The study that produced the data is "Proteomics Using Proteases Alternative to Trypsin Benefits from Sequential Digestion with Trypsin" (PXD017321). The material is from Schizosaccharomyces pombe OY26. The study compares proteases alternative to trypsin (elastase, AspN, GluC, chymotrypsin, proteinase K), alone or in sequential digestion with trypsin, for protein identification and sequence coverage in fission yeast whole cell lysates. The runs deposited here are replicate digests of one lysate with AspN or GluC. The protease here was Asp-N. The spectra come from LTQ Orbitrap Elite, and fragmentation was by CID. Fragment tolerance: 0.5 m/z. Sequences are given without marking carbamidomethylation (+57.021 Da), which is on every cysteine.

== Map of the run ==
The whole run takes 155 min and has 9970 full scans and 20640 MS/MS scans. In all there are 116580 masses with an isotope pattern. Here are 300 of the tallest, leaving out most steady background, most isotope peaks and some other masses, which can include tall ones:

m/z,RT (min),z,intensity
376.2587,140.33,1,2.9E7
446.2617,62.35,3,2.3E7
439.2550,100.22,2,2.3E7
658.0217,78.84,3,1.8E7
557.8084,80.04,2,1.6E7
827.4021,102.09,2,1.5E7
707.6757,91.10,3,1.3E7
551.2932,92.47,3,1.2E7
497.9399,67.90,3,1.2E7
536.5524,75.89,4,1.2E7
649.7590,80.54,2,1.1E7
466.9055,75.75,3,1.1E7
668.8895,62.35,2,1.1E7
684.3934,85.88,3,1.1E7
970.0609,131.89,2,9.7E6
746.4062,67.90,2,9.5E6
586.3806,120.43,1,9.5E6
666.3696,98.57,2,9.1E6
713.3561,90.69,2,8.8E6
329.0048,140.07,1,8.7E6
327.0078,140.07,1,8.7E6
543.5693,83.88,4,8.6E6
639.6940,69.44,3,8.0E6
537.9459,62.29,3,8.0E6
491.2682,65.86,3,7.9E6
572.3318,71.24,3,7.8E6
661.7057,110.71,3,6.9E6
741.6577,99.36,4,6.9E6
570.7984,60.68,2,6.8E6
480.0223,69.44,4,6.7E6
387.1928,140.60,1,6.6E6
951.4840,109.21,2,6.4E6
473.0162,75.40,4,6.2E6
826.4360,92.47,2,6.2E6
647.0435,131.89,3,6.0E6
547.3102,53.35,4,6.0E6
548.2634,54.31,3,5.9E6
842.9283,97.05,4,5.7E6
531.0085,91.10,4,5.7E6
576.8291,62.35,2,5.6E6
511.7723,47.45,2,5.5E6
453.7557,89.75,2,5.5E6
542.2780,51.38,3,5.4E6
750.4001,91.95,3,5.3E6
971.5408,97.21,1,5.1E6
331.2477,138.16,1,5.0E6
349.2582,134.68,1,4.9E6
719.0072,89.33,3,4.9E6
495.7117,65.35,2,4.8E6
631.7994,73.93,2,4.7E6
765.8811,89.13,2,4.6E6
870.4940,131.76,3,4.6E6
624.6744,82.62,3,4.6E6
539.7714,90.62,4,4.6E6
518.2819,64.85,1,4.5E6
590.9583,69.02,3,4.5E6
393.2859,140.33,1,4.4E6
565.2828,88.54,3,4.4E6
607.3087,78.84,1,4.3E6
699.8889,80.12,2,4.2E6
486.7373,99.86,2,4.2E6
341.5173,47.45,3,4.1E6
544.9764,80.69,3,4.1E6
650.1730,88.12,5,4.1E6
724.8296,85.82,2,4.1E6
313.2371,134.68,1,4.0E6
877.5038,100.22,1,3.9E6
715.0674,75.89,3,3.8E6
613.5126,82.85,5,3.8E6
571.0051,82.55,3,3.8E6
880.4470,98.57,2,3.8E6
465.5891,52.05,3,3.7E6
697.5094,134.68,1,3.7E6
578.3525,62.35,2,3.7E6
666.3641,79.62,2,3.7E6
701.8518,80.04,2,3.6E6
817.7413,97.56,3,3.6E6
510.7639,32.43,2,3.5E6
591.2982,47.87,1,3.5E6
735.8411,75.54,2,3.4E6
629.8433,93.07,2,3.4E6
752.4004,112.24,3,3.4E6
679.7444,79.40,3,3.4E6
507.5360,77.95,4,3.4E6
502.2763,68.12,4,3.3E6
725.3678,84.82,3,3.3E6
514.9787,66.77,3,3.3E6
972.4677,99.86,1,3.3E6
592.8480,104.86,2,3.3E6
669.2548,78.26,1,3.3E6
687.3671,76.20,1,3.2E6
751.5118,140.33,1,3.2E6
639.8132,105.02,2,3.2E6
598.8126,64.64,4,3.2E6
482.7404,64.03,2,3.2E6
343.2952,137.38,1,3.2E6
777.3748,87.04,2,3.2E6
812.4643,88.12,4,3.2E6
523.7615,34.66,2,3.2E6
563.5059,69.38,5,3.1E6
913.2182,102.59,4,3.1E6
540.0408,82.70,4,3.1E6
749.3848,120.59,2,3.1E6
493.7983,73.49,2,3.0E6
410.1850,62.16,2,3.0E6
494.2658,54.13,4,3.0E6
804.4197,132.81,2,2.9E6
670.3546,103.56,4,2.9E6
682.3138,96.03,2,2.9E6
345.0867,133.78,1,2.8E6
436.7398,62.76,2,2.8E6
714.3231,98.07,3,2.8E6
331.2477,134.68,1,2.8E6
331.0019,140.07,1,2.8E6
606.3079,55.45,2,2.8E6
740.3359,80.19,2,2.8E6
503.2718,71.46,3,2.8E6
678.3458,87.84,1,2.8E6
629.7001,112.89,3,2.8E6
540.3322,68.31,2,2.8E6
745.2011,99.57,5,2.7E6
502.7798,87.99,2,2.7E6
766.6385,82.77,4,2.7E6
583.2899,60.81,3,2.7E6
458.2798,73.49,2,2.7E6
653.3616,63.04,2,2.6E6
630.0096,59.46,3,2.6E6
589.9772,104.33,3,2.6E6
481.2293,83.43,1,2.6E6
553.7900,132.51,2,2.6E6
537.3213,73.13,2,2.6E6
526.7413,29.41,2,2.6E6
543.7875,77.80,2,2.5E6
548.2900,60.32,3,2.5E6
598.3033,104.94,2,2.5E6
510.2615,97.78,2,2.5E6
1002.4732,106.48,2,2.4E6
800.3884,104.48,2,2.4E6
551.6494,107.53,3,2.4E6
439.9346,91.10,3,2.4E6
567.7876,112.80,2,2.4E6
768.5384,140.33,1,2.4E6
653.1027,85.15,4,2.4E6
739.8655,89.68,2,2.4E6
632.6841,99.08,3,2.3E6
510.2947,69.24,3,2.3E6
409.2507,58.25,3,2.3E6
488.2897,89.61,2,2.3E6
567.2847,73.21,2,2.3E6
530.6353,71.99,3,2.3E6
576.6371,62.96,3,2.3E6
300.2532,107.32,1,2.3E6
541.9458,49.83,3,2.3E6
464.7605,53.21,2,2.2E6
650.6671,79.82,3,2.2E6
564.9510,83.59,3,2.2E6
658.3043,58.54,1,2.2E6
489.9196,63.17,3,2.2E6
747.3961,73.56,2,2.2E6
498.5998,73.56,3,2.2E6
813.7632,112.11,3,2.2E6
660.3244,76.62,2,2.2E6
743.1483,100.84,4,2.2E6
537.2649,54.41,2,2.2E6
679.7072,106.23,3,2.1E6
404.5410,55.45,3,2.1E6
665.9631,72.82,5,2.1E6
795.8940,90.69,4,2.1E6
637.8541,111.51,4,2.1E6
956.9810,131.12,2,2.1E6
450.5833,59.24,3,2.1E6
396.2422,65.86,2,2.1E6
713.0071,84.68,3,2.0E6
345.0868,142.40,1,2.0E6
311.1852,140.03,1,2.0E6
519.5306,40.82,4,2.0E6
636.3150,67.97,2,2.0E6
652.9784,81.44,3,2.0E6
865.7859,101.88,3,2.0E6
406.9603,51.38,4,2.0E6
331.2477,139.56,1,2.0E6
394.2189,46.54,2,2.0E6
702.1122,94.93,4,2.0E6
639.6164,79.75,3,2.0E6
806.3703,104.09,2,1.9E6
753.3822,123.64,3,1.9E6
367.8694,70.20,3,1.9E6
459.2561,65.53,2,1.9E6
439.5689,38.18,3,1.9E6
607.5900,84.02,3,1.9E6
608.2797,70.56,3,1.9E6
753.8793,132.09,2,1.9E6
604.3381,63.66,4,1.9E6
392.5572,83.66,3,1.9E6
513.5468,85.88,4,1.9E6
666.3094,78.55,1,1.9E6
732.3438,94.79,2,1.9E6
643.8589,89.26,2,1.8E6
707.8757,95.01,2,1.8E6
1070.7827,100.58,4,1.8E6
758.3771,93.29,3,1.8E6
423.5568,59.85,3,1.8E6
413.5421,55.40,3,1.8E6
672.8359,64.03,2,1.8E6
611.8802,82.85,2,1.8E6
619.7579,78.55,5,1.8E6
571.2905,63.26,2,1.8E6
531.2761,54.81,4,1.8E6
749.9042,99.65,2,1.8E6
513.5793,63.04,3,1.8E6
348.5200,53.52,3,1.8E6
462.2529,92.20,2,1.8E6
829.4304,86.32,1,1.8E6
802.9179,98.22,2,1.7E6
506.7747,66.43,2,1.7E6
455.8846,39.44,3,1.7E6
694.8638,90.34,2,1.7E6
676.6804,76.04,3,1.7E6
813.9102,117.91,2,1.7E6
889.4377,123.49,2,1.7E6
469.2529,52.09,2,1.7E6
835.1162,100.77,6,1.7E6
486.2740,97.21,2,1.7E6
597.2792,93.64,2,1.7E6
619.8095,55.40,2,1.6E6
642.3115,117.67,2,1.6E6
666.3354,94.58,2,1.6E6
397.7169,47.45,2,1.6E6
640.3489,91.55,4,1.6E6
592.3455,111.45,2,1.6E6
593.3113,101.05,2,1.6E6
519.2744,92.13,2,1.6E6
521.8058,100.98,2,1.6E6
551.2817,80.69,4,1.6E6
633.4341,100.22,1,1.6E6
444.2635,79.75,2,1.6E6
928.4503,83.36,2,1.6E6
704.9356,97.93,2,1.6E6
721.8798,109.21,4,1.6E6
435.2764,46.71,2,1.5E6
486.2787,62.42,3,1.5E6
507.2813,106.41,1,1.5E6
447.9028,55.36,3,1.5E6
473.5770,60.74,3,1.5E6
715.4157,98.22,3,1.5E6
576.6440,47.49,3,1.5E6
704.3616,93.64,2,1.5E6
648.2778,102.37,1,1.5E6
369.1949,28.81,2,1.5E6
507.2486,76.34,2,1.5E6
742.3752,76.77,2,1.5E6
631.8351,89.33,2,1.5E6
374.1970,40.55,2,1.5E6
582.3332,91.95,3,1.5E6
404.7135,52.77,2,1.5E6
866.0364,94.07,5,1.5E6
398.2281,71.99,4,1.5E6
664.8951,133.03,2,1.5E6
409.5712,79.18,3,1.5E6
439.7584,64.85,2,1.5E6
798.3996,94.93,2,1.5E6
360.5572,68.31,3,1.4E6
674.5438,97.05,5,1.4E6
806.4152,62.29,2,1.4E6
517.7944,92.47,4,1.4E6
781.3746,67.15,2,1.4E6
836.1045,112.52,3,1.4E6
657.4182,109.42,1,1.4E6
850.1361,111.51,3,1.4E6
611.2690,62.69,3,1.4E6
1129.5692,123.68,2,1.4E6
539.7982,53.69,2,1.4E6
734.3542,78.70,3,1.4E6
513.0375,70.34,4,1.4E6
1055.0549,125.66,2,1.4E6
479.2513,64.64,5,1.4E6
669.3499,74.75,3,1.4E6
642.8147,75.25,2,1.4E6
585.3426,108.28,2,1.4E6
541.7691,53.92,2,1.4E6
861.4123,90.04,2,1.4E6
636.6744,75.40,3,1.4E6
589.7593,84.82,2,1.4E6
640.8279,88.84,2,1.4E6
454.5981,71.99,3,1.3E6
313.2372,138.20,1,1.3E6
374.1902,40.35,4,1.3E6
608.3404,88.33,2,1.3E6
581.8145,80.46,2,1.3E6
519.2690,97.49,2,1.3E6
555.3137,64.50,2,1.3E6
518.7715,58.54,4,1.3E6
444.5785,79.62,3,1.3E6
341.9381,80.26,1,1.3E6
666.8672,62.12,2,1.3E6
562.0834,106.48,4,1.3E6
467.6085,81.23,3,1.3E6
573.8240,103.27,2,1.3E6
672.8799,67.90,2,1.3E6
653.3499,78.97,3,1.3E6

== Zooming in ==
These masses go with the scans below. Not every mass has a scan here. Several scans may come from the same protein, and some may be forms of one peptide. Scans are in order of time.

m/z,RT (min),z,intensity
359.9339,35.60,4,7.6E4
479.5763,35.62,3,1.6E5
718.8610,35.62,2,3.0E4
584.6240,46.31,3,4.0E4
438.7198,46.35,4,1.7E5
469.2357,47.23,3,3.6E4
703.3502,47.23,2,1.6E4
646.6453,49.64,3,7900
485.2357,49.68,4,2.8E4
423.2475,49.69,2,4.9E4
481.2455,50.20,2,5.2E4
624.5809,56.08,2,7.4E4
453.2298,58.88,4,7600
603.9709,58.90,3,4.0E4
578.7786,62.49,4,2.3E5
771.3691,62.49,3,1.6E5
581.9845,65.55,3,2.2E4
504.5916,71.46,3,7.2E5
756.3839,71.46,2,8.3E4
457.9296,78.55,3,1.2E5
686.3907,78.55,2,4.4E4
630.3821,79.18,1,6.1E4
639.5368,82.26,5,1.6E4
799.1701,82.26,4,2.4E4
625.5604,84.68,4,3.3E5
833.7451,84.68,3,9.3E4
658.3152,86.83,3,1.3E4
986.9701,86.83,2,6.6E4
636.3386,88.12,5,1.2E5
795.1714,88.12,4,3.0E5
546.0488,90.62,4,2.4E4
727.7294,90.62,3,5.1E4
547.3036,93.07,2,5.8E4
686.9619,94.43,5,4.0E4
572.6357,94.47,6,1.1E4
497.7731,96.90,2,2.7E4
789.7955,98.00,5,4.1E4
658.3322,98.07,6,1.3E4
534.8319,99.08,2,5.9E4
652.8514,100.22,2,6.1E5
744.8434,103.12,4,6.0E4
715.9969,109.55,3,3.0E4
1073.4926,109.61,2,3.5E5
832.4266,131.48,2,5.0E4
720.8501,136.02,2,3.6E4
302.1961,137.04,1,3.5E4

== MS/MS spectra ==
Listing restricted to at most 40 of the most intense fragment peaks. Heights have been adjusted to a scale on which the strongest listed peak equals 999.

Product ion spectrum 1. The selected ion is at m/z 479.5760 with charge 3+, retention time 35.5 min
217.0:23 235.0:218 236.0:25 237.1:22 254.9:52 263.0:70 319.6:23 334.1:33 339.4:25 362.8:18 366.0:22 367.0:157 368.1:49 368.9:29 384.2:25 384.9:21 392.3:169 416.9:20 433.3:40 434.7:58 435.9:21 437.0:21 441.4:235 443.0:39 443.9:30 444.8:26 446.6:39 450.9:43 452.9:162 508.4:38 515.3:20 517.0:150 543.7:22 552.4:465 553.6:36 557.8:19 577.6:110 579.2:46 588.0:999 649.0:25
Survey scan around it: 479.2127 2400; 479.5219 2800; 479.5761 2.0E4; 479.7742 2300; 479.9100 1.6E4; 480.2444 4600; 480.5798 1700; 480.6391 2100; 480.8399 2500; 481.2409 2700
Potential peptides:
  DFAAQHEHLRRG (99%)
Source protein: Lysine--tRNA ligase, cytoplasmic (krs1, Q9UUE6)
Explained peaks:
mz,ion
235.0,a2
263.0,b2
334.1,b3
384.2,y6 2+
392.3,y10 3+
441.4,y11 3+
452.9,y7 2+
517.0,y8 2+
552.4,y9 2+
588.0,y10 2+

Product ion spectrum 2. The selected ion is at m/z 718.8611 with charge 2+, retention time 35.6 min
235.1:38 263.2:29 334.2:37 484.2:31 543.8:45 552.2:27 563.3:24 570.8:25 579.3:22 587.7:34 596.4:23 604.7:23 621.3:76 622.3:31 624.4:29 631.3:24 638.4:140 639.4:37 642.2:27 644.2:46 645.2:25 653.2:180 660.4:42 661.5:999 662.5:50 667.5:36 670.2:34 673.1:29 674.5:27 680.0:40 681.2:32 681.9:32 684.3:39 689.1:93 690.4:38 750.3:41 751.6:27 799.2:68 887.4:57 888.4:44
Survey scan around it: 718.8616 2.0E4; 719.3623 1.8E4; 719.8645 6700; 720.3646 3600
Potential peptides:
  DFAAQHEHLRRG (99%)
Source protein: Lysine--tRNA ligase, cytoplasmic (krs1, Q9UUE6)
Explained peaks:
mz,ion
235.1,a2
263.2,b2
334.2,b3
484.2,y4-NH3
621.3,y5-NH3
622.3,y5-NH3 M+1
638.4,y5
639.4,y5 M+1
653.2,b6-NH3
661.5,y11 2+
670.2,b6
750.3,y6-NH3
799.2,b7
887.4,y7-NH3

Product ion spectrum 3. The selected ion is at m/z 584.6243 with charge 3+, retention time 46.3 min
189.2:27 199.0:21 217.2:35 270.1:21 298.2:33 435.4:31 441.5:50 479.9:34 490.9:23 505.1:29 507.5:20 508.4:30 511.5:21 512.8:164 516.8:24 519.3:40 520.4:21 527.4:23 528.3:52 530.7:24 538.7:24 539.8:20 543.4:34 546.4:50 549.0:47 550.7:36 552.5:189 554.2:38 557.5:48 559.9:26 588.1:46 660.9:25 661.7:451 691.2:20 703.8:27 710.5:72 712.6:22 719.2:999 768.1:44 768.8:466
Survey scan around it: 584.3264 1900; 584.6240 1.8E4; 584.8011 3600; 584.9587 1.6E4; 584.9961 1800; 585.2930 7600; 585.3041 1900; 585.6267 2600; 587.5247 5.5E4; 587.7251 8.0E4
Potential peptides:
  DTVDFAAQHEHLRRG (99%)
Source protein: Lysine--tRNA ligase, cytoplasmic (krs1, Q9UUE6)
Explained peaks:
mz,ion
217.2,b2
512.8,y13 3+
516.8,y8 2+
552.5,y9 2+
661.7,y11 2+
719.2,y12 2+
768.8,y13 2+

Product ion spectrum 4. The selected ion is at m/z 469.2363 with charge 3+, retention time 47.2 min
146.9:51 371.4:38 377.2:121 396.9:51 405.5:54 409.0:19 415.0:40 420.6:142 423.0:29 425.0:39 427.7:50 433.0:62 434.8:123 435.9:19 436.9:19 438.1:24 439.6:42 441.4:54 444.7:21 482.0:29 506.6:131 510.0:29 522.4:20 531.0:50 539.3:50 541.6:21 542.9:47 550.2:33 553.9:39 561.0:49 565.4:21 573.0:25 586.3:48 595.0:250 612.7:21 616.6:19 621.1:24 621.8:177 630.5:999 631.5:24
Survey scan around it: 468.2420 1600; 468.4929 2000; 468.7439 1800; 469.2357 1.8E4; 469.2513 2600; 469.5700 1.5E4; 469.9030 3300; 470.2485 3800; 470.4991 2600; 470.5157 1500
Potential peptides:
  DGKKLQVMCQAQ (85%)
  something unlisted (15%)
Source protein: Lysine--tRNA ligase, cytoplasmic (krs1, Q9UUE6)
Explained peaks:
mz,ion
146.9,y1
420.6,b11 3+
531.0,b9 2+
595.0,b10 2+
630.5,b11 2+

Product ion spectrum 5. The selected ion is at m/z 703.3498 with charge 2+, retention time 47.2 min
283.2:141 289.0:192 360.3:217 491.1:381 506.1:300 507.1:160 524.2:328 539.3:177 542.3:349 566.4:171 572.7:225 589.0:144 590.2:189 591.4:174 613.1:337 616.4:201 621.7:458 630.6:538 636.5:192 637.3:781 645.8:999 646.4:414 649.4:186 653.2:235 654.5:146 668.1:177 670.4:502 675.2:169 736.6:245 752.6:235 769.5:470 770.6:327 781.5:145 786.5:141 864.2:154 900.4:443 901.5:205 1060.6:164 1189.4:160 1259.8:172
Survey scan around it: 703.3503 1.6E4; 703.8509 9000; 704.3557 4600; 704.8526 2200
Potential peptides:
  DGKKLQVMCQAQ (99%)
Source protein: Lysine--tRNA ligase, cytoplasmic (krs1, Q9UUE6)
Explained peaks:
mz,ion
283.2,b3-H2O
506.1,y4
524.2,b5-H2O
542.3,b5
630.6,b11 2+
637.3,y5
645.8,y11 2+
670.4,b6
769.5,b7
864.2,y7
900.4,b8
901.5,b8 M+1
1060.6,b9
1259.8,b11

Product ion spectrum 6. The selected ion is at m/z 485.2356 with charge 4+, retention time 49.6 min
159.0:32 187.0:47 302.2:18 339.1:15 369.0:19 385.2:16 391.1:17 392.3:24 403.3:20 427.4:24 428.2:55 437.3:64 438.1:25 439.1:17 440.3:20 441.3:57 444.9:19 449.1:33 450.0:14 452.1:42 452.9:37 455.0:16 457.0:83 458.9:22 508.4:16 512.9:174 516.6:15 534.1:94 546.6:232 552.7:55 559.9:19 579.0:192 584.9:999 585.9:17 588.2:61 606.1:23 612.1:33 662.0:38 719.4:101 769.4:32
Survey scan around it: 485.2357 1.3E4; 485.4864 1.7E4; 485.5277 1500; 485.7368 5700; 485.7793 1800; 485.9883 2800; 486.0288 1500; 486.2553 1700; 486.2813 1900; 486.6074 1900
Potential peptides:
  DADTVDFAAQHEHLRRG (98%)
Source protein: Lysine--tRNA ligase, cytoplasmic (krs1, Q9UUE6)
Explained peaks:
mz,ion
159.0,a2
187.0,b2
392.3,y10 3+
441.3,y11 3+
512.9,y13 3+
546.6,y14 3+
579.0,y10-H2O 2+ or y15-H2O 3+
584.9,y15 3+

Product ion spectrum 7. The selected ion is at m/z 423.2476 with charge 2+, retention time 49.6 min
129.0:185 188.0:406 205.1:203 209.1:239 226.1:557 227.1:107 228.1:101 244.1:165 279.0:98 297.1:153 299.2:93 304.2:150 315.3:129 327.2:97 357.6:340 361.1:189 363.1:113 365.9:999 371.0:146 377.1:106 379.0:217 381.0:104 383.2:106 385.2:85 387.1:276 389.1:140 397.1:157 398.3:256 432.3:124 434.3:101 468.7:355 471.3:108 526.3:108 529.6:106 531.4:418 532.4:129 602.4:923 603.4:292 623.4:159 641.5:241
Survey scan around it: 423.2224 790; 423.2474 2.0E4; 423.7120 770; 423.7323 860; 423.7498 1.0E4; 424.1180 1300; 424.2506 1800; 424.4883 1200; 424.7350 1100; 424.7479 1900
Potential peptides:
  DKAVKVW (99%)
Source protein: Small ribosomal subunit protein RACK1 (cpc2, Q10281)
Explained peaks:
mz,ion
205.1,y1
226.1,b2-H2O
244.1,b2
297.1,b3-H2O
304.2,y2
315.3,b3
365.9,y6 2+
432.3,y3
531.4,y4
532.4,y4 M+1
602.4,y5
603.4,y5 M+1
623.4,b6-H2O
641.5,b6

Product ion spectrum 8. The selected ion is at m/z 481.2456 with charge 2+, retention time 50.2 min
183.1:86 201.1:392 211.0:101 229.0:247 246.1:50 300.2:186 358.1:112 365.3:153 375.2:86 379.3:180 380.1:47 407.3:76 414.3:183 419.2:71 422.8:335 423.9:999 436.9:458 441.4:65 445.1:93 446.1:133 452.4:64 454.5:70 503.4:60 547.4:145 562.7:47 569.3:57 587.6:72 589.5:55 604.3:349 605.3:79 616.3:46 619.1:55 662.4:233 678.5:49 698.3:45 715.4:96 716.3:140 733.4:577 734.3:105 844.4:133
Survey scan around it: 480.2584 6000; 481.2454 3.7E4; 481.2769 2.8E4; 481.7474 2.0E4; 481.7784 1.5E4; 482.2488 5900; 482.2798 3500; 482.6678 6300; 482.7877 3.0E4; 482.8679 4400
Potential peptides:
  DLETQEKV (99%)
Source protein: Small ribosomal subunit protein RACK1 (cpc2, Q10281)
Explained peaks:
mz,ion
201.1,a2
211.0,b2-H2O
229.0,b2
246.1,y2
358.1,b3
375.2,y3
422.8,b7 2+
423.9,y7 2+
503.4,y4
569.3,b5-H2O
604.3,y5
605.3,y5 M+1
698.3,b6-H2O
715.4,y6-H2O
716.3,b6
733.4,y6
734.3,y6 M+1
844.4,b7

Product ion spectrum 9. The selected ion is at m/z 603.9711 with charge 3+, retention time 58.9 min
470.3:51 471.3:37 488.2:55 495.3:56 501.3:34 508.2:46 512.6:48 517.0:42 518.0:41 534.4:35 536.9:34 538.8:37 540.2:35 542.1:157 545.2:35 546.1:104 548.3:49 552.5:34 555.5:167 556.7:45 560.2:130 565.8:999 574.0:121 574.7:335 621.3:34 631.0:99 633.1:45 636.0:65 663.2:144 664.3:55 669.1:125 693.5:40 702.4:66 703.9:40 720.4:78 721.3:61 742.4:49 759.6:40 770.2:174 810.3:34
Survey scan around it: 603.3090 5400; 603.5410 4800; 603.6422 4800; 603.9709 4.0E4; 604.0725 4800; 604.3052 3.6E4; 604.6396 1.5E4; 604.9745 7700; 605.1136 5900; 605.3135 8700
Potential peptides:
  DRVYEIGRQFRNEGA (99%)
Source protein: Lysine--tRNA ligase, cytoplasmic (krs1, Q9UUE6)
Explained peaks:
mz,ion
534.4,b4
546.1,y5
555.5,b13 3+
565.8,y14 3+
574.7,y10 2+ or b14 3+
663.2,b5
664.3,b5 M+1
693.5,y6
770.2,y13 2+

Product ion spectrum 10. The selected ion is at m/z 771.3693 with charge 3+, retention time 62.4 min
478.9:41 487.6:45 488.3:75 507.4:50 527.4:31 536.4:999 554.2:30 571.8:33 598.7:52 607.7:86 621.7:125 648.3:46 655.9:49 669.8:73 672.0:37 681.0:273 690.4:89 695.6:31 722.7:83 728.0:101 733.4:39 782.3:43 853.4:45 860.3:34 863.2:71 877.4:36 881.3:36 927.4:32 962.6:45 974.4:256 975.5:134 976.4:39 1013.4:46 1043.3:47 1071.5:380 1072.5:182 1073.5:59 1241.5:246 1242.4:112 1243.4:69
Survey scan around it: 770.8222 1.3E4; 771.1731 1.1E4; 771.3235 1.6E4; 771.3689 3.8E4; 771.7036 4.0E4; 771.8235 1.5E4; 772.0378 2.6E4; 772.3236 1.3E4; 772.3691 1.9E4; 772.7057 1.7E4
Potential peptides:
  DLCAKHGVECAPPQTCSRLL (99%)
Source protein: Lysine--tRNA ligase, cytoplasmic (krs1, Q9UUE6)
Explained peaks:
mz,ion
488.3,y4
536.4,y9 2+
571.8,y10 2+
621.7,b11 2+
648.3,y5
669.8,b12 2+
690.4,b18 3+
728.0,b19 3+
853.4,a8
860.3,y7-NH3
877.4,y7
881.3,b8
962.6,y17 2+
974.4,y8
975.5,y8 M+1
1071.5,y9
1072.5,y9 M+1
1241.5,b11
1242.4,b11 M+1

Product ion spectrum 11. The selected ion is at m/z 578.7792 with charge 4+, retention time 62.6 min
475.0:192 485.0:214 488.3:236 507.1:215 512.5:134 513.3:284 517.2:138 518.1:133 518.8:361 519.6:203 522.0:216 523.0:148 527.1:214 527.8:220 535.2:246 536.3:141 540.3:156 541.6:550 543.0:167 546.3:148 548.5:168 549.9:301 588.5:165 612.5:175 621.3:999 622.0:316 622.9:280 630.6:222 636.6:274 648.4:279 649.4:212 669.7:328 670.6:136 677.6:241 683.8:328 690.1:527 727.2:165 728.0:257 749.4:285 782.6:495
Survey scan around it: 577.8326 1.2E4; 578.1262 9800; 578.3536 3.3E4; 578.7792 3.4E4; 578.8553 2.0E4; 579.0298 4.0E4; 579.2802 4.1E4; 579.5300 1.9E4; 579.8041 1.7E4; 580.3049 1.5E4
The same neutral mass as scan 10, in a different charge state and at about the same time. Recurring here: scan 10's b11 2+, b12 2+, y4 and y5.
Potential peptides:
  DLCAKHGVECAPPQTCSRLL (90%)
Source protein: Lysine--tRNA ligase, cytoplasmic (krs1, Q9UUE6)
Explained peaks:
mz,ion
488.3,y4
621.3,b11 2+
648.4,y5
669.7,b12 2+
749.4,y6
782.6,b14 2+ or b7

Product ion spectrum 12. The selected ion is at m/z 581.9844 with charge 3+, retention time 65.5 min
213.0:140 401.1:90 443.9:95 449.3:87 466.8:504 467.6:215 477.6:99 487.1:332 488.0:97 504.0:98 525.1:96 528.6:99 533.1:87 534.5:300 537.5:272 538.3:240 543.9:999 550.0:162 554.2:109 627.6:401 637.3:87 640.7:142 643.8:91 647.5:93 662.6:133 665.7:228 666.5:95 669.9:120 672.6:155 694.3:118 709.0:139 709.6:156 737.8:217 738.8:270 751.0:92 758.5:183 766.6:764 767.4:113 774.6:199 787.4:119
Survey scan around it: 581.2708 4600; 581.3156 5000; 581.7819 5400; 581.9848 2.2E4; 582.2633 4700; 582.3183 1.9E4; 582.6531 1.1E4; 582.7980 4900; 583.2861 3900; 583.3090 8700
Potential peptides:
  DARSKSIAQFKELGPP (90%)
Source protein: Uncharacterized protein C31F10.16 (SPBC31F10.16, P87317)
Explained peaks:
mz,ion
213.0,y2
737.8,b13 2+
758.5,b7
766.6,b14 2+
787.4,y7

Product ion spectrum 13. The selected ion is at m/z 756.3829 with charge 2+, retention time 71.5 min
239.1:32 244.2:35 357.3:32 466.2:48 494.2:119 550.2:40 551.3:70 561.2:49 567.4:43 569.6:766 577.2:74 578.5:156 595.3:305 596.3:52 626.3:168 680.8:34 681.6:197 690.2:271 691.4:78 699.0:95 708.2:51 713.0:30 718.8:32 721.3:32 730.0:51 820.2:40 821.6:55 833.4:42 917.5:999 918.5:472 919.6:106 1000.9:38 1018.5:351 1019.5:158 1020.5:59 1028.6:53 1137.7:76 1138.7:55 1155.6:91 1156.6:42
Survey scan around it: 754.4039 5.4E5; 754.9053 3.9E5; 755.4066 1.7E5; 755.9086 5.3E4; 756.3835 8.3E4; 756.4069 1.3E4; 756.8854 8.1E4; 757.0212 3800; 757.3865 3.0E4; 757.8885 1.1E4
Potential peptides:
  DQLHTPEANAFLR (99%)
Source protein: Lysine--tRNA ligase, cytoplasmic (krs1, Q9UUE6)
Explained peaks:
mz,ion
244.2,b2
357.3,b3
466.2,a4
494.2,b4
567.4,a5
569.6,y10-H2O 2+
577.2,b5-H2O
578.5,y10 2+
595.3,b5
596.3,b5 M+1
699.0,y12 2+
917.5,y8
918.5,y8 M+1
1018.5,y9
1019.5,y9 M+1
1137.7,y10-H2O
1155.6,y10
1156.6,y10 M+1

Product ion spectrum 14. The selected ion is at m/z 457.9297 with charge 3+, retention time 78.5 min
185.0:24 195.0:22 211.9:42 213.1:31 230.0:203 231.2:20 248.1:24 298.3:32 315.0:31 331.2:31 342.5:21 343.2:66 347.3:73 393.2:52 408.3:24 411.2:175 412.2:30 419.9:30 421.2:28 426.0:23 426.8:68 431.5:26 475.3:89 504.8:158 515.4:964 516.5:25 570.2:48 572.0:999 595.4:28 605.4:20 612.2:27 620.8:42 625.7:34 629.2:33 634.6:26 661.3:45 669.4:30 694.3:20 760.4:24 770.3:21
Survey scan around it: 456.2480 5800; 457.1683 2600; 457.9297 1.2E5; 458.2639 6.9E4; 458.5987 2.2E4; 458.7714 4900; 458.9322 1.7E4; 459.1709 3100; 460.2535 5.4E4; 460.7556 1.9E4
Potential peptides:
  DNLIRVWQVTK (99%)
Source protein: Small ribosomal subunit protein RACK1 (cpc2, Q10281)
Explained peaks:
mz,ion
230.0,b2
248.1,y2
331.2,y5 2+
343.2,b3
475.3,y4
515.4,y8 2+
572.0,y9 2+
661.3,y5
694.3,b6-NH3
760.4,y6

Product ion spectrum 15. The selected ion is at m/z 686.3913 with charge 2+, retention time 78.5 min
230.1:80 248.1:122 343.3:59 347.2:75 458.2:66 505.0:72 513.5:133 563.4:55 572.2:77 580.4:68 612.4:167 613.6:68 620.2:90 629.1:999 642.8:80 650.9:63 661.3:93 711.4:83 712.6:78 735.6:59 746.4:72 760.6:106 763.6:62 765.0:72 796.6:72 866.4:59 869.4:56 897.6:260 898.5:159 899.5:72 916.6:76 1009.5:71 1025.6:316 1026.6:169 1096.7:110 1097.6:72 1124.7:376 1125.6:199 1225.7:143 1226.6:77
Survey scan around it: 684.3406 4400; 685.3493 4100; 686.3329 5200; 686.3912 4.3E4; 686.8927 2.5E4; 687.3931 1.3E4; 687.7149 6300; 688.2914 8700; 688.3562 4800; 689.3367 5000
The same neutral mass as scan 14, in a different charge state and at about the same time. The peaks in common include scan 14's b2, b3, y2, y5 and y6.
Potential peptides:
  DNLIRVWQVTK (99%)
Source protein: Small ribosomal subunit protein RACK1 (cpc2, Q10281)
Explained peaks:
mz,ion
230.1,b2
248.1,y2
343.3,b3
347.2,y3
458.2,y4-NH3
513.5,b8 2+
612.4,b5
620.2,y10-H2O 2+
629.1,y10 2+
661.3,y5
711.4,b6
760.6,y6
897.6,b7
898.5,b7 M+1
916.6,y7
1025.6,b8
1026.6,b8 M+1
1096.7,a9
1124.7,b9
1125.6,b9 M+1
1225.7,b10
1226.6,b10 M+1

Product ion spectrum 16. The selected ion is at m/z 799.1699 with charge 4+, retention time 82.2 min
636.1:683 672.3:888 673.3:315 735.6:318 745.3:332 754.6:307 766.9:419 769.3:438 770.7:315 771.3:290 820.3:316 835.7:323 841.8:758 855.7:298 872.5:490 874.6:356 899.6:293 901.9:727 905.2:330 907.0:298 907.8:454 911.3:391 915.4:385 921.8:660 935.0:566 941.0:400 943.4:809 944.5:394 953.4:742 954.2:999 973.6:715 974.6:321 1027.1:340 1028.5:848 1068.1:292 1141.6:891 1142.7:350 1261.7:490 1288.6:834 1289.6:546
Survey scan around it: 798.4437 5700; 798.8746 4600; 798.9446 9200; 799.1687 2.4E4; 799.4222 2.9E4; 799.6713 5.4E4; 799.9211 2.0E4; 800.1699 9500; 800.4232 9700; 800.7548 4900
Potential peptides:
  DSNTIREVLLFPHM[Oxidation]KPEVQAAEPTVVKE (90%)
Source protein: Lysine--tRNA ligase, cytoplasmic (krs1, Q9UUE6)
Explained peaks:
mz,ion
672.3,y6
673.3,y6 M+1
835.7,b14 2+
872.5,y8
899.6,b15 2+
905.2,y16 2+
915.4,b8
943.4,y9
944.5,y9 M+1
953.4,y17 2+
1027.1,y18 2+ or y27 3+
1028.5,b9
1141.6,b10
1142.7,b10 M+1
1261.7,b22 2+
1288.6,b11
1289.6,b11 M+1

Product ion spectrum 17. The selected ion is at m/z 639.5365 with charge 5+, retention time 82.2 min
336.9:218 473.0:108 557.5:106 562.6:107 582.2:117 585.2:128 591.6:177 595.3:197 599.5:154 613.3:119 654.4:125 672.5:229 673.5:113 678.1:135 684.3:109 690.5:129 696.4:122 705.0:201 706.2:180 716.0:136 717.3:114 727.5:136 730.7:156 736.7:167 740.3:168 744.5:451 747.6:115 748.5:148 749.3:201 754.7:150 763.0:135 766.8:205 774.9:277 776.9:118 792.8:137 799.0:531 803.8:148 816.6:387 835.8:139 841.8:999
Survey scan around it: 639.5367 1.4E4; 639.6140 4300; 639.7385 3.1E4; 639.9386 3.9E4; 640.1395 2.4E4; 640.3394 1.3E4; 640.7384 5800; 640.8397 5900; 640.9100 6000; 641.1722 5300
Potential peptides:
  DSNTIREVLLFPHM[Oxidation]KPEVQAAEPTVVKE (60%)
  something unlisted (40%)
Source protein: Lysine--tRNA ligase, cytoplasmic (krs1, Q9UUE6), if the peptide is right
Explained peaks:
mz,ion
336.9,y6 2+
654.4,y6-H2O
672.5,y6
673.5,y6 M+1
763.0,y14 2+
816.6,b7
841.8,b22 3+

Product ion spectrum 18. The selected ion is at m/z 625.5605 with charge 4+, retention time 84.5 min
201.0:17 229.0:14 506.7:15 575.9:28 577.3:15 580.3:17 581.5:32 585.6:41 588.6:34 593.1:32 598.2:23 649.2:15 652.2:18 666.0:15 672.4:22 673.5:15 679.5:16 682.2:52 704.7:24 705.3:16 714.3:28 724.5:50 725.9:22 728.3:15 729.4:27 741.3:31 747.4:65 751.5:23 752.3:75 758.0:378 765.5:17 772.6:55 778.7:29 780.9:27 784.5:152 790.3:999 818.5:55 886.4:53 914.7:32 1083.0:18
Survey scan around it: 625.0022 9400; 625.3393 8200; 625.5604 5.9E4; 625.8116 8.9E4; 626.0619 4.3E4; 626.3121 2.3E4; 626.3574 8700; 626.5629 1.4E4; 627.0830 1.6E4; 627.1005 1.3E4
Potential peptides:
  DLTGSYKVPYHPEGPEGPKWEL (99%)
Source protein: Lysine--tRNA ligase, cytoplasmic (krs1, Q9UUE6)
Explained peaks:
mz,ion
672.4,y5
729.4,y6
758.0,y20 3+
784.5,b21-H2O 3+ or b21-NH3 3+
790.3,b21 3+
818.5,y14 2+
914.7,b17 2+

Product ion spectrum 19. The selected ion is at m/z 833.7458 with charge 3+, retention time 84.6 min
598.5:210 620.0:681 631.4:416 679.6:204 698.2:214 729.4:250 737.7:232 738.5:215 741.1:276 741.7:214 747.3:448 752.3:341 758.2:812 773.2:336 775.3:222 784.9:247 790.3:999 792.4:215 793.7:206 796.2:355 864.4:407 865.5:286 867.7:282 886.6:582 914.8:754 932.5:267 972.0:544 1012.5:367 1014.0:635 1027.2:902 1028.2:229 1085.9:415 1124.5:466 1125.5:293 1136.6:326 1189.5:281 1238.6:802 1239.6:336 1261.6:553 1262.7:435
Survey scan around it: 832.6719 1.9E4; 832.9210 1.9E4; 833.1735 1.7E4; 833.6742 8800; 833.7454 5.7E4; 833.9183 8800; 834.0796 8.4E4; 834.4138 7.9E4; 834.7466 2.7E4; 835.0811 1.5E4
Same neutral mass as scan 18, at another charge and at about the same time. Shared peaks include scan 18's b17 2+, b21 3+ and y6.
Potential peptides:
  DLTGSYKVPYHPEGPEGPKWEL (99%)
Source protein: Lysine--tRNA ligase, cytoplasmic (krs1, Q9UUE6)
Explained peaks:
mz,ion
620.0,y11 2+
631.4,b11 2+
729.4,y6
747.3,b7-H2O or b20 3+
773.2,b14 2+
790.3,b21 3+
864.4,b8
865.5,b8 M+1
867.7,y15 2+
914.8,b17 2+
1012.5,y9
1014.0,y17 2+
1027.2,b19 2+
1085.9,y19 2+
1124.5,b10
1125.5,b10 M+1
1238.6,y11
1239.6,y11 M+1
1261.6,b11
1262.7,b11 M+1

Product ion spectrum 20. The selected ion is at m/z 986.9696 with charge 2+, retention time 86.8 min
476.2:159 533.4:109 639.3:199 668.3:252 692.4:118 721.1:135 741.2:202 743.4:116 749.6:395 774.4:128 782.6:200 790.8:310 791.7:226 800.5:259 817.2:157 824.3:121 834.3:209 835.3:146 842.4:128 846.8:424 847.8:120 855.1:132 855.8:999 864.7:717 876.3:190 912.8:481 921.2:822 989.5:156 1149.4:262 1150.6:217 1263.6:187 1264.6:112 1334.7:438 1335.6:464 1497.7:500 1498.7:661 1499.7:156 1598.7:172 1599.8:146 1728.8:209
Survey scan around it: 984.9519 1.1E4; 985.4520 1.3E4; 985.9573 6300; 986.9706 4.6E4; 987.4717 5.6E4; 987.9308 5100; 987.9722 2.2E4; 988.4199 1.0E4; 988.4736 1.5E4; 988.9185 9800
Potential peptides:
  EAFVATKEICNAYTELN (99%)
Source protein: Lysine--tRNA ligase, cytoplasmic (krs1, Q9UUE6)
Explained peaks:
mz,ion
476.2,y4
639.3,y5
692.4,y6-H2O
749.6,b13 2+
824.3,y7
864.7,b15 2+
876.3,b8
921.2,b16 2+
989.5,b9
1149.4,b10
1150.6,b10 M+1
1263.6,b11
1264.6,b11 M+1
1334.7,b12
1497.7,b13
1598.7,b14
1599.8,b14 M+1

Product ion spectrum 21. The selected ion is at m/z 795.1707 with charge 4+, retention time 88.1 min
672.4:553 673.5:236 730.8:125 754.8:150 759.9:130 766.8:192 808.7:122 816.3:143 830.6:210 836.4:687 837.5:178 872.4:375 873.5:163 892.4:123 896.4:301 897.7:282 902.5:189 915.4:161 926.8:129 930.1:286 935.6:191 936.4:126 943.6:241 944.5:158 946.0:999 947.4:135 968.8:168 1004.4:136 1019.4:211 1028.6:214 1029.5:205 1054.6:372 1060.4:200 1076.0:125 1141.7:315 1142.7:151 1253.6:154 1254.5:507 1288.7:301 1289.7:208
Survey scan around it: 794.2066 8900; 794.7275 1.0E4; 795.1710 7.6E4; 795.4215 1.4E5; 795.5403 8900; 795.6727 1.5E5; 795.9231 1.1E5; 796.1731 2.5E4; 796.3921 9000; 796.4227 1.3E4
Relative to scan 16, this peptide measures about 16.00 Da lighter. Shared peaks include that scan's b8, b9, b10, b11, y6, y8 and y9. Moved by the same mass, divided by the ion's charge: that scan's b22 2+ to 1253.6.
Potential peptides:
  DSNTIREVLLFPHMKPEVQAAEPTVVKE (90%)
Source protein: Lysine--tRNA ligase, cytoplasmic (krs1, Q9UUE6)
Explained peaks:
mz,ion
672.4,y6
673.5,y6 M+1
816.3,b7
836.4,b22 3+
872.4,y8
873.5,y8 M+1
915.4,b8
943.6,y9
944.5,y9 M+1
946.0,y17 2+
1028.6,b9
1141.7,b10
1142.7,b10 M+1
1253.6,b22 2+
1288.7,b11
1289.7,b11 M+1

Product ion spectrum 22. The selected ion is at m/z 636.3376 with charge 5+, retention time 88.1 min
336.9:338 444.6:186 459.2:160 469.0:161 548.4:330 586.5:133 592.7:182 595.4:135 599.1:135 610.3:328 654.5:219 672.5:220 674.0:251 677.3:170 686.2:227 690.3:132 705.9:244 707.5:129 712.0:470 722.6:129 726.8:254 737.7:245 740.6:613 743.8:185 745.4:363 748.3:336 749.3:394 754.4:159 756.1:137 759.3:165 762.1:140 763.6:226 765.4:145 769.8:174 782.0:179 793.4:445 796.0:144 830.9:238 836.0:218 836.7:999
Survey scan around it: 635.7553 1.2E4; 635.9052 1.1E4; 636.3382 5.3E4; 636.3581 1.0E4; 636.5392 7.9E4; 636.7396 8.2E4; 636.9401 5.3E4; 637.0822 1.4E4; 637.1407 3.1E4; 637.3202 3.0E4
Potential peptides:
  DSNTIREVLLFPHMKPEVQAAEPTVVKE (60%)
  something unlisted (40%)
Source protein: Lysine--tRNA ligase, cytoplasmic (krs1, Q9UUE6), if the peptide is right
Explained peaks:
mz,ion
336.9,y6 2+
672.5,y6
762.1,b13 2+
793.4,b21 3+

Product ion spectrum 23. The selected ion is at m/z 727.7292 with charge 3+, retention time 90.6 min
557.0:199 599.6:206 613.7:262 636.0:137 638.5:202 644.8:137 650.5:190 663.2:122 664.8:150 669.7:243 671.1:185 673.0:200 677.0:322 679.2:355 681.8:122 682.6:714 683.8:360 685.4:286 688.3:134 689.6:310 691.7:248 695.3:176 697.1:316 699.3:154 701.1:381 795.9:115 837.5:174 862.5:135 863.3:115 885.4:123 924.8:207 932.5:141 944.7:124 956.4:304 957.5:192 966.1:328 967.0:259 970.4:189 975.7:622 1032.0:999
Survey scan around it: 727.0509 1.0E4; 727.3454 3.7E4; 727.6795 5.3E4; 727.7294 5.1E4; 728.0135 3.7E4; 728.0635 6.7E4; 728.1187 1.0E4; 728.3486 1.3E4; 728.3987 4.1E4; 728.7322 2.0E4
Potential peptides:
  DKTIKIWNIIGNCKYTIT (90%)
Source protein: Small ribosomal subunit protein RACK1 (cpc2, Q10281)
Explained peaks:
mz,ion
557.0,b9 2+
613.7,b10 2+
689.6,y17 3+
699.3,b12 2+ or b6
862.5,y14 2+
885.4,b7
924.8,b15 2+
956.4,y8
957.5,y8 M+1
966.1,b16-H2O 2+
1032.0,b17 2+

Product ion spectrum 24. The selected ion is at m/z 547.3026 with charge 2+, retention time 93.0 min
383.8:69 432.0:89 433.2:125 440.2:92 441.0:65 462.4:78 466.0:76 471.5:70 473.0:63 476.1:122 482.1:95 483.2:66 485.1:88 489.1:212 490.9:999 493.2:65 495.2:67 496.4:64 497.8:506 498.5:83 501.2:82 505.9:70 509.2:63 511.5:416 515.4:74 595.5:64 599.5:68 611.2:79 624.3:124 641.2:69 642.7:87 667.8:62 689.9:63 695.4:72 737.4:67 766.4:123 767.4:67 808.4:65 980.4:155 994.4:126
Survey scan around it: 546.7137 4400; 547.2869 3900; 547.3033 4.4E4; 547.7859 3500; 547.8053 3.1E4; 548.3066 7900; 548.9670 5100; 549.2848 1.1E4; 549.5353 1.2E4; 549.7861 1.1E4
Potential peptides: no confident match

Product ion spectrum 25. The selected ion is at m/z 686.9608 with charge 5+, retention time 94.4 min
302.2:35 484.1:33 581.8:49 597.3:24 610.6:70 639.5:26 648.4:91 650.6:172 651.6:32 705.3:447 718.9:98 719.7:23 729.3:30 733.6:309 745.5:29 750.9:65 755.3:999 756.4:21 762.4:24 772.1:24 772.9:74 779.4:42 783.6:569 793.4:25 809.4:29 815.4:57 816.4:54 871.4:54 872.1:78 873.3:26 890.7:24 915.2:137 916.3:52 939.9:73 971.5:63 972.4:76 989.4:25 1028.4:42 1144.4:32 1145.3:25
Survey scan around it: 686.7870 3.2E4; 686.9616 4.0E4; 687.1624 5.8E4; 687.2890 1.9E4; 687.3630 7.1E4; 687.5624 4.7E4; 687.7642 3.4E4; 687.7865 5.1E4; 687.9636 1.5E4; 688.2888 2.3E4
Potential peptides:
  DGELSIFARQCVLLSPCLRMLPKEHYGLK (90%)
Source protein: Lysine--tRNA ligase, cytoplasmic (krs1, Q9UUE6)
Explained peaks:
mz,ion
302.2,b3
484.1,b5-H2O
597.3,b6-H2O
639.5,b11 2+
648.4,y16 3+
718.9,y18 3+
729.3,y6-NH3
762.4,b7
871.4,y14 2+
915.2,y15 2+
972.4,b9-NH3
989.4,b9

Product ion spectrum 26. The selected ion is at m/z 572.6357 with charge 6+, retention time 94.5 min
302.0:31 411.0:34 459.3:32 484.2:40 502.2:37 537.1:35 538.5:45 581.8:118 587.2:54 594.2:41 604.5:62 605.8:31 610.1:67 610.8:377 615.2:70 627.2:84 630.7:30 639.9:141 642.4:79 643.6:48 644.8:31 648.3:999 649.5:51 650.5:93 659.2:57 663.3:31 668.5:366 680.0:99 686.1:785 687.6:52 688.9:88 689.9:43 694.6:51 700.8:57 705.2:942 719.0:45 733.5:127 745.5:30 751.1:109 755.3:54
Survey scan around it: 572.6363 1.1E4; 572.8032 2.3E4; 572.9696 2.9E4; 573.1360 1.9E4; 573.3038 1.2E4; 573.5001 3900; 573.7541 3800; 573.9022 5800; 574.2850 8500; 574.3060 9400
Potential peptides:
  DGELSIFARQCVLLSPCLRMLPKEHYGLK (90%)
Source protein: Lysine--tRNA ligase, cytoplasmic (krs1, Q9UUE6)
Explained peaks:
mz,ion
302.0,b3
484.2,b5-H2O
502.2,b5
581.8,y14 3+
610.8,y15 3+
615.2,b6
648.3,y16 3+
686.1,y17 3+
688.9,b12 2+

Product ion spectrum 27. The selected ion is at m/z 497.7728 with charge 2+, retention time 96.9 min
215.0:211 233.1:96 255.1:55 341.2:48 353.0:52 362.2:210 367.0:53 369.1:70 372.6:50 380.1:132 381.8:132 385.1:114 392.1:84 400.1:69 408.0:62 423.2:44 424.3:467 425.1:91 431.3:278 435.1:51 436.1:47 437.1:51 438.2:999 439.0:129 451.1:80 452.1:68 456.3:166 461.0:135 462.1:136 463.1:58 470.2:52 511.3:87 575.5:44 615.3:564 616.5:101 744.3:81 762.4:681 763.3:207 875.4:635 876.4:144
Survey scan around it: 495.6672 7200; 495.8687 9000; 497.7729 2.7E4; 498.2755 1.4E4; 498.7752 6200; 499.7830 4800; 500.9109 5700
Potential peptides:
  DRLVMFLT (99%)
Source protein: Lysine--tRNA ligase, cytoplasmic (krs1, Q9UUE6)
Explained peaks:
mz,ion
215.0,y2-H2O
233.1,y2
255.1,b2-NH3
362.2,y3-H2O
367.0,b3-H2O
380.1,y3
381.8,b6 2+
385.1,b3
431.3,y7-H2O 2+
438.2,b7 2+
456.3,a4
511.3,y4
615.3,b5
616.5,b5 M+1
744.3,b6-H2O
762.4,b6
763.3,b6 M+1
875.4,b7
876.4,b7 M+1

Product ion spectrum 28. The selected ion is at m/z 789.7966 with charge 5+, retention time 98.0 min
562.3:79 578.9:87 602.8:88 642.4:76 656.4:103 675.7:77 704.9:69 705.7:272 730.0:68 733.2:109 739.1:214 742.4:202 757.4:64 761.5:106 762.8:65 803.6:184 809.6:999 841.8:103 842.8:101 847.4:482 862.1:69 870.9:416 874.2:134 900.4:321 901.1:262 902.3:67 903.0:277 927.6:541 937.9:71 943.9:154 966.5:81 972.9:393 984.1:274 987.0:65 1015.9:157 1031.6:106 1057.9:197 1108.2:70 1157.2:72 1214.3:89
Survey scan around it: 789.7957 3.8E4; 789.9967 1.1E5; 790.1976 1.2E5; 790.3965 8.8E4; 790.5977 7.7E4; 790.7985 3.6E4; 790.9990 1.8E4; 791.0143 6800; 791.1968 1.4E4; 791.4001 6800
Potential peptides:
  DKLVGEFIESECINPTFIIGHPQMMSPLAKYHRS (90%)
Source protein: Lysine--tRNA ligase, cytoplasmic (krs1, Q9UUE6)
Explained peaks:
mz,ion
562.3,y4
642.4,b6
656.4,y17 3+
739.1,y19 3+
761.5,y6
870.9,y15 2+
900.4,y23 3+
1031.6,b9

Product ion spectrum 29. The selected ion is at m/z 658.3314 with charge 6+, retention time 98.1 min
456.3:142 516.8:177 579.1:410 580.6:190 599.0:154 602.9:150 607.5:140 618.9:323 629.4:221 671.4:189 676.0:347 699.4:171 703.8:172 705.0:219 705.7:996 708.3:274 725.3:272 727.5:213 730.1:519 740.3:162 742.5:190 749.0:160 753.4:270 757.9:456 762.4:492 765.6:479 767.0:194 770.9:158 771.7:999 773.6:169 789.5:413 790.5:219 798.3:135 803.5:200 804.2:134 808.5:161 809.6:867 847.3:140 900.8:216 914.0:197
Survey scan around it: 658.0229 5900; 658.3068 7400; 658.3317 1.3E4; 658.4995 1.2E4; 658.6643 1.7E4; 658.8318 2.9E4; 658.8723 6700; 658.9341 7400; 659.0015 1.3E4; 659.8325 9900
Potential peptides:
  DKLVGEFIESECINPTFIIGHPQMMSPLAKYHRS (90%)
Source protein: Lysine--tRNA ligase, cytoplasmic (krs1, Q9UUE6)
Explained peaks:
mz,ion
456.3,b4
789.5,b7
790.5,b7 M+1

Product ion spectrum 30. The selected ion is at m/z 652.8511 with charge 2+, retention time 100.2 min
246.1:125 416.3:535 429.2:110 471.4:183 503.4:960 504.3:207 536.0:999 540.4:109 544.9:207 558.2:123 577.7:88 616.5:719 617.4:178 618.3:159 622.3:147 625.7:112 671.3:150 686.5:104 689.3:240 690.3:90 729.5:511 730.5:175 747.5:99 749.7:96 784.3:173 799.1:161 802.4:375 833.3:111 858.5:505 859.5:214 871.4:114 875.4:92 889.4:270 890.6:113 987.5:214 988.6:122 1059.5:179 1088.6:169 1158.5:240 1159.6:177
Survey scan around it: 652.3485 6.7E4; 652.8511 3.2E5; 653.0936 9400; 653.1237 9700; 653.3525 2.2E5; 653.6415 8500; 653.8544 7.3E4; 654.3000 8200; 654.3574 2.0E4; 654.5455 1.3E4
Potential peptides:
  DTTEELLSGLVK (99%)
Source protein: Lysine--tRNA ligase, cytoplasmic (krs1, Q9UUE6)
Explained peaks:
mz,ion
246.1,y2
416.3,y4
429.2,b4-H2O
503.4,y5
504.3,y5 M+1
536.0,y10-H2O 2+
544.9,y10 2+
558.2,b5-H2O
616.5,y6
617.4,y6 M+1
671.3,b6-H2O
689.3,b6
690.3,b6 M+1
729.5,y7
730.5,y7 M+1
784.3,b7-H2O
802.4,b7
858.5,y8
859.5,y8 M+1
871.4,b8-H2O
889.4,b8
987.5,y9
988.6,y9 M+1
1059.5,b10
1088.6,y10
1158.5,b11
1159.6,b11 M+1

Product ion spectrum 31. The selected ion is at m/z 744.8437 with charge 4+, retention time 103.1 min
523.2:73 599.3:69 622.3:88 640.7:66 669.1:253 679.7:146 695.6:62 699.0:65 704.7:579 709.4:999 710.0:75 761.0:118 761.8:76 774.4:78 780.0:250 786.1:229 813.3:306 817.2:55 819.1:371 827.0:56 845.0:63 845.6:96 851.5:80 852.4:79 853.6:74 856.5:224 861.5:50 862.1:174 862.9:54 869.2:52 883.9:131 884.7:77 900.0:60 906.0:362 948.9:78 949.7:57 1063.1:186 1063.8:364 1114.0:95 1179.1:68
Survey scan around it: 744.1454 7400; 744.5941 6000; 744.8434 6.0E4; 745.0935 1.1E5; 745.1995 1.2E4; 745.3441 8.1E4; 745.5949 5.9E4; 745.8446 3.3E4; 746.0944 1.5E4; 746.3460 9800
Potential peptides:
  DFMEVETPMMNMIAGGATAKPFVTHHN (99%)
Source protein: Lysine--tRNA ligase, cytoplasmic (krs1, Q9UUE6)
Explained peaks:
mz,ion
523.2,b4
622.3,b5
669.1,y13 2+
704.7,y14 2+
709.4,y20 3+
761.0,y15 2+
819.1,y23 3+
851.5,y7
862.1,y24 3+
883.9,y17 2+
1063.1,y20 2+
1063.8,b20 2+
1114.0,y21 2+

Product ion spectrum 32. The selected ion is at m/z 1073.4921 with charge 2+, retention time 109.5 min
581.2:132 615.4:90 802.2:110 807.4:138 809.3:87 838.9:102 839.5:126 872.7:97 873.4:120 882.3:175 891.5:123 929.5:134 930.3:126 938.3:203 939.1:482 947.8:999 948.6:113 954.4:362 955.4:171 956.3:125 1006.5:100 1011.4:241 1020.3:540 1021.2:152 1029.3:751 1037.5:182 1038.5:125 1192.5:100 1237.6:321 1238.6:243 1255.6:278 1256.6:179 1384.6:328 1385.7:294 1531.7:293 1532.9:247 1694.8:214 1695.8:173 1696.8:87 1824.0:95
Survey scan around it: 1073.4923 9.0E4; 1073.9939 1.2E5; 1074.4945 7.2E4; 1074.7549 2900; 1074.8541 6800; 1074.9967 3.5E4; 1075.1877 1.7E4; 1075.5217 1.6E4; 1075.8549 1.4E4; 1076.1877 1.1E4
Potential peptides:
  DLTHNPEFTSIEFYQAYA (99%)
Source protein: Lysine--tRNA ligase, cytoplasmic (krs1, Q9UUE6)
Explained peaks:
mz,ion
581.2,b5
615.4,y5
807.4,b7
873.4,y7-H2O
891.5,y7
947.8,b16 2+
954.4,b8
955.4,b8 M+1
1029.3,b17 2+
1037.5,b9-H2O
1192.5,y10
1237.6,b11-H2O
1238.6,b11-H2O M+1
1255.6,b11
1256.6,b11 M+1
1384.6,b12
1385.7,b12 M+1
1531.7,b13
1694.8,b14
1695.8,b14 M+1

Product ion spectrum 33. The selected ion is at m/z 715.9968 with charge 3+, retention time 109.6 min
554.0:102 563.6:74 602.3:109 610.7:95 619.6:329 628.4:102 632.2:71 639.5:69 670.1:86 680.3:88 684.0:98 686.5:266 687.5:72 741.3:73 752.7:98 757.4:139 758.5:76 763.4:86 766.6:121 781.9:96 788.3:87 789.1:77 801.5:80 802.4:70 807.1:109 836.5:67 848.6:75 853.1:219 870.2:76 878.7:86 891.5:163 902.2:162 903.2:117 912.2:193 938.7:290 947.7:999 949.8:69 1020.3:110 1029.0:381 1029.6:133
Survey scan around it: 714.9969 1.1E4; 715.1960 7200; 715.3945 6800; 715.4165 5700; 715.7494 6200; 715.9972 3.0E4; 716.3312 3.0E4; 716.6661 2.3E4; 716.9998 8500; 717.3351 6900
Same neutral mass as scan 32, at another charge and at about the same time. Recurring here: scan 32's b16 2+, b17 2+ and y7.
Potential peptides:
  DLTHNPEFTSIEFYQAYA (90%)
Source protein: Lysine--tRNA ligase, cytoplasmic (krs1, Q9UUE6)
Explained peaks:
mz,ion
619.6,b11-H2O 2+
628.4,b11 2+
684.0,b12-H2O 2+
757.4,b13-H2O 2+
766.6,b13 2+
891.5,y7
912.2,b15 2+
947.7,b16 2+
1029.0,b17 2+

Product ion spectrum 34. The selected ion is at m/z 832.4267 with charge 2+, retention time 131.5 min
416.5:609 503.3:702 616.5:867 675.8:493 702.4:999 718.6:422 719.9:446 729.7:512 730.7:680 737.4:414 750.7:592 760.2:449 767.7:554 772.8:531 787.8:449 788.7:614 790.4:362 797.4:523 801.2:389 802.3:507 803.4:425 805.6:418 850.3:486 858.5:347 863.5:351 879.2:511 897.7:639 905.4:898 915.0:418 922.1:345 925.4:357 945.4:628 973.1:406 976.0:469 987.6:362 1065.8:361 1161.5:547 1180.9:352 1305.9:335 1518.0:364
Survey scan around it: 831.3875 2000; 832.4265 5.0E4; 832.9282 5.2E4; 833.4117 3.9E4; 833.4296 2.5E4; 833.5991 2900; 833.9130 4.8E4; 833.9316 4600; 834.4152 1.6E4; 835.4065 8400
Against scan 30, this peptide measures about 359.15 Da heavier. Shared peaks include that scan's y4, y5, y6, y7, y8 and y9. Shifted by that mass: that scan's b7 to 1161.5 (b10 here), b11 to 1518.0 (b14 here).
Potential peptides:
  DLMDTTEELLSGLVK (99%)
Source protein: Lysine--tRNA ligase, cytoplasmic (krs1, Q9UUE6)
Explained peaks:
mz,ion
416.5,y4
503.3,y5
616.5,y6
718.6,y13 2+
729.7,y7
858.5,y8
987.6,y9
1161.5,b10
1305.9,b12
1518.0,b14

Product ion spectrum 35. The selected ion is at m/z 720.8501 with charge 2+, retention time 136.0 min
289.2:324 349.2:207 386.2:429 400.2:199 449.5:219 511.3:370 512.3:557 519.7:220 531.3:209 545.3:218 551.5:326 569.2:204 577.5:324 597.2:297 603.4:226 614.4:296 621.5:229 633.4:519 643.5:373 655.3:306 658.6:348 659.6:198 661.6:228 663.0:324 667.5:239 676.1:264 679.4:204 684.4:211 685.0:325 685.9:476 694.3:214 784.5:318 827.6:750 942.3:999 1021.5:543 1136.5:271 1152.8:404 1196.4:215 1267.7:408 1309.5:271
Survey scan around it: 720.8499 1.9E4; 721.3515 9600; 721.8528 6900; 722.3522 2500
Potential peptides:
  [Acetyl]-MDPIDPELNEIL (99%)
Source protein: Protein farnesyltransferase/geranylgeranyltransferase type-1 subunit alpha (cwp1, O60052)
Explained peaks:
mz,ion
289.2,b2
386.2,b3
614.4,b5
827.6,y7
942.3,y8
1152.8,y10
1196.4,b10
1267.7,y11
1309.5,b11

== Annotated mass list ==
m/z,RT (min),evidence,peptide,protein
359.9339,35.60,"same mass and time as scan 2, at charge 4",DFAAQHEHLRRG,krs1
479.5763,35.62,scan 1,DFAAQHEHLRRG,krs1
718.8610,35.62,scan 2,DFAAQHEHLRRG,krs1
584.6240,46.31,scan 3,DTVDFAAQHEHLRRG,krs1
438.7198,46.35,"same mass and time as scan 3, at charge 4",DTVDFAAQHEHLRRG,krs1
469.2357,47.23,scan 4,DGKKLQVMCQAQ,krs1
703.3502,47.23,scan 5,DGKKLQVMCQAQ,krs1
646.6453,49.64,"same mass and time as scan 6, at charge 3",DADTVDFAAQHEHLRRG,krs1
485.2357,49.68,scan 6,DADTVDFAAQHEHLRRG,krs1
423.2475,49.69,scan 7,DKAVKVW,cpc2
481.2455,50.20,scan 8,DLETQEKV,cpc2
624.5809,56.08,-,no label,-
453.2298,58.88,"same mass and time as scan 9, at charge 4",DRVYEIGRQFRNEGA,krs1
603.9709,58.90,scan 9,DRVYEIGRQFRNEGA,krs1
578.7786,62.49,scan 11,DLCAKHGVECAPPQTCSRLL,krs1
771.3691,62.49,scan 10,DLCAKHGVECAPPQTCSRLL,krs1
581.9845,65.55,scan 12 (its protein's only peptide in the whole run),DARSKSIAQFKELGPP,SPBC31F10.16 (rests on one peptide)
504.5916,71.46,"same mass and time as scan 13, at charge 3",DQLHTPEANAFLR,krs1
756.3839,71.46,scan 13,DQLHTPEANAFLR,krs1
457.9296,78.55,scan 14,DNLIRVWQVTK,cpc2
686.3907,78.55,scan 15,DNLIRVWQVTK,cpc2
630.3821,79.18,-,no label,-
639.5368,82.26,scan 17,DSNTIREVLLFPHM[Oxidation]KPEVQAAEPTVVKE (uncertain),"krs1, if the peptide is right"
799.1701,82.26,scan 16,DSNTIREVLLFPHM[Oxidation]KPEVQAAEPTVVKE,krs1
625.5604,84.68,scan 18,DLTGSYKVPYHPEGPEGPKWEL,krs1
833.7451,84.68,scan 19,DLTGSYKVPYHPEGPEGPKWEL,krs1
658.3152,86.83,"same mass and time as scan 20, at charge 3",EAFVATKEICNAYTELN,krs1
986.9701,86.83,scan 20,EAFVATKEICNAYTELN,krs1
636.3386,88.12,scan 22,DSNTIREVLLFPHMKPEVQAAEPTVVKE (uncertain),"krs1, if the peptide is right"
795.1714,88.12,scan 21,DSNTIREVLLFPHMKPEVQAAEPTVVKE,krs1
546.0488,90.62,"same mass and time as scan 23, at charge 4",DKTIKIWNIIGNCKYTIT,cpc2
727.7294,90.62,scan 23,DKTIKIWNIIGNCKYTIT,cpc2
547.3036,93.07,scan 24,no label,-
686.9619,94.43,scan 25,DGELSIFARQCVLLSPCLRMLPKEHYGLK,krs1
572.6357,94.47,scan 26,DGELSIFARQCVLLSPCLRMLPKEHYGLK,krs1
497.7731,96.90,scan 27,DRLVMFLT,krs1
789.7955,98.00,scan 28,DKLVGEFIESECINPTFIIGHPQMMSPLAKYHRS,krs1
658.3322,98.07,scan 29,DKLVGEFIESECINPTFIIGHPQMMSPLAKYHRS,krs1
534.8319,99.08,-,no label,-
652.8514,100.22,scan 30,DTTEELLSGLVK,krs1
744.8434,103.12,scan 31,DFMEVETPMMNMIAGGATAKPFVTHHN,krs1
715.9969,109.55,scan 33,DLTHNPEFTSIEFYQAYA,krs1
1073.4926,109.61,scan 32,DLTHNPEFTSIEFYQAYA,krs1
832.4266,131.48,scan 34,DLMDTTEELLSGLVK,krs1
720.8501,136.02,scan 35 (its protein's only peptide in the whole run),[Acetyl]-MDPIDPELNEIL,cwp1 (rests on one peptide)
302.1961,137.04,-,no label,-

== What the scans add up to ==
- Scans 1, 2, 3, 4, 5, 6, 9, 10, 11, 13, 16, 18, 19, 20, 21, 25, 26, 27, 28, 29, 30, 31, 32, 33 and 34: 17 peptides of Lysine--tRNA ligase, cytoplasmic (krs1, Q9UUE6). These scans cover residues 150-178, 197-225, 266-292, 317-349, 353-389, 416-482, 491-507 and 556-591 of its 591 residues. Scans 17 and 22 may belong here too.
- Scans 7, 8, 14, 15 and 23: 4 peptides of Small ribosomal subunit protein RACK1 (cpc2, Q10281). These scans cover residues 126-143, 171-177, 260-267 and 304-314 of its 314 residues.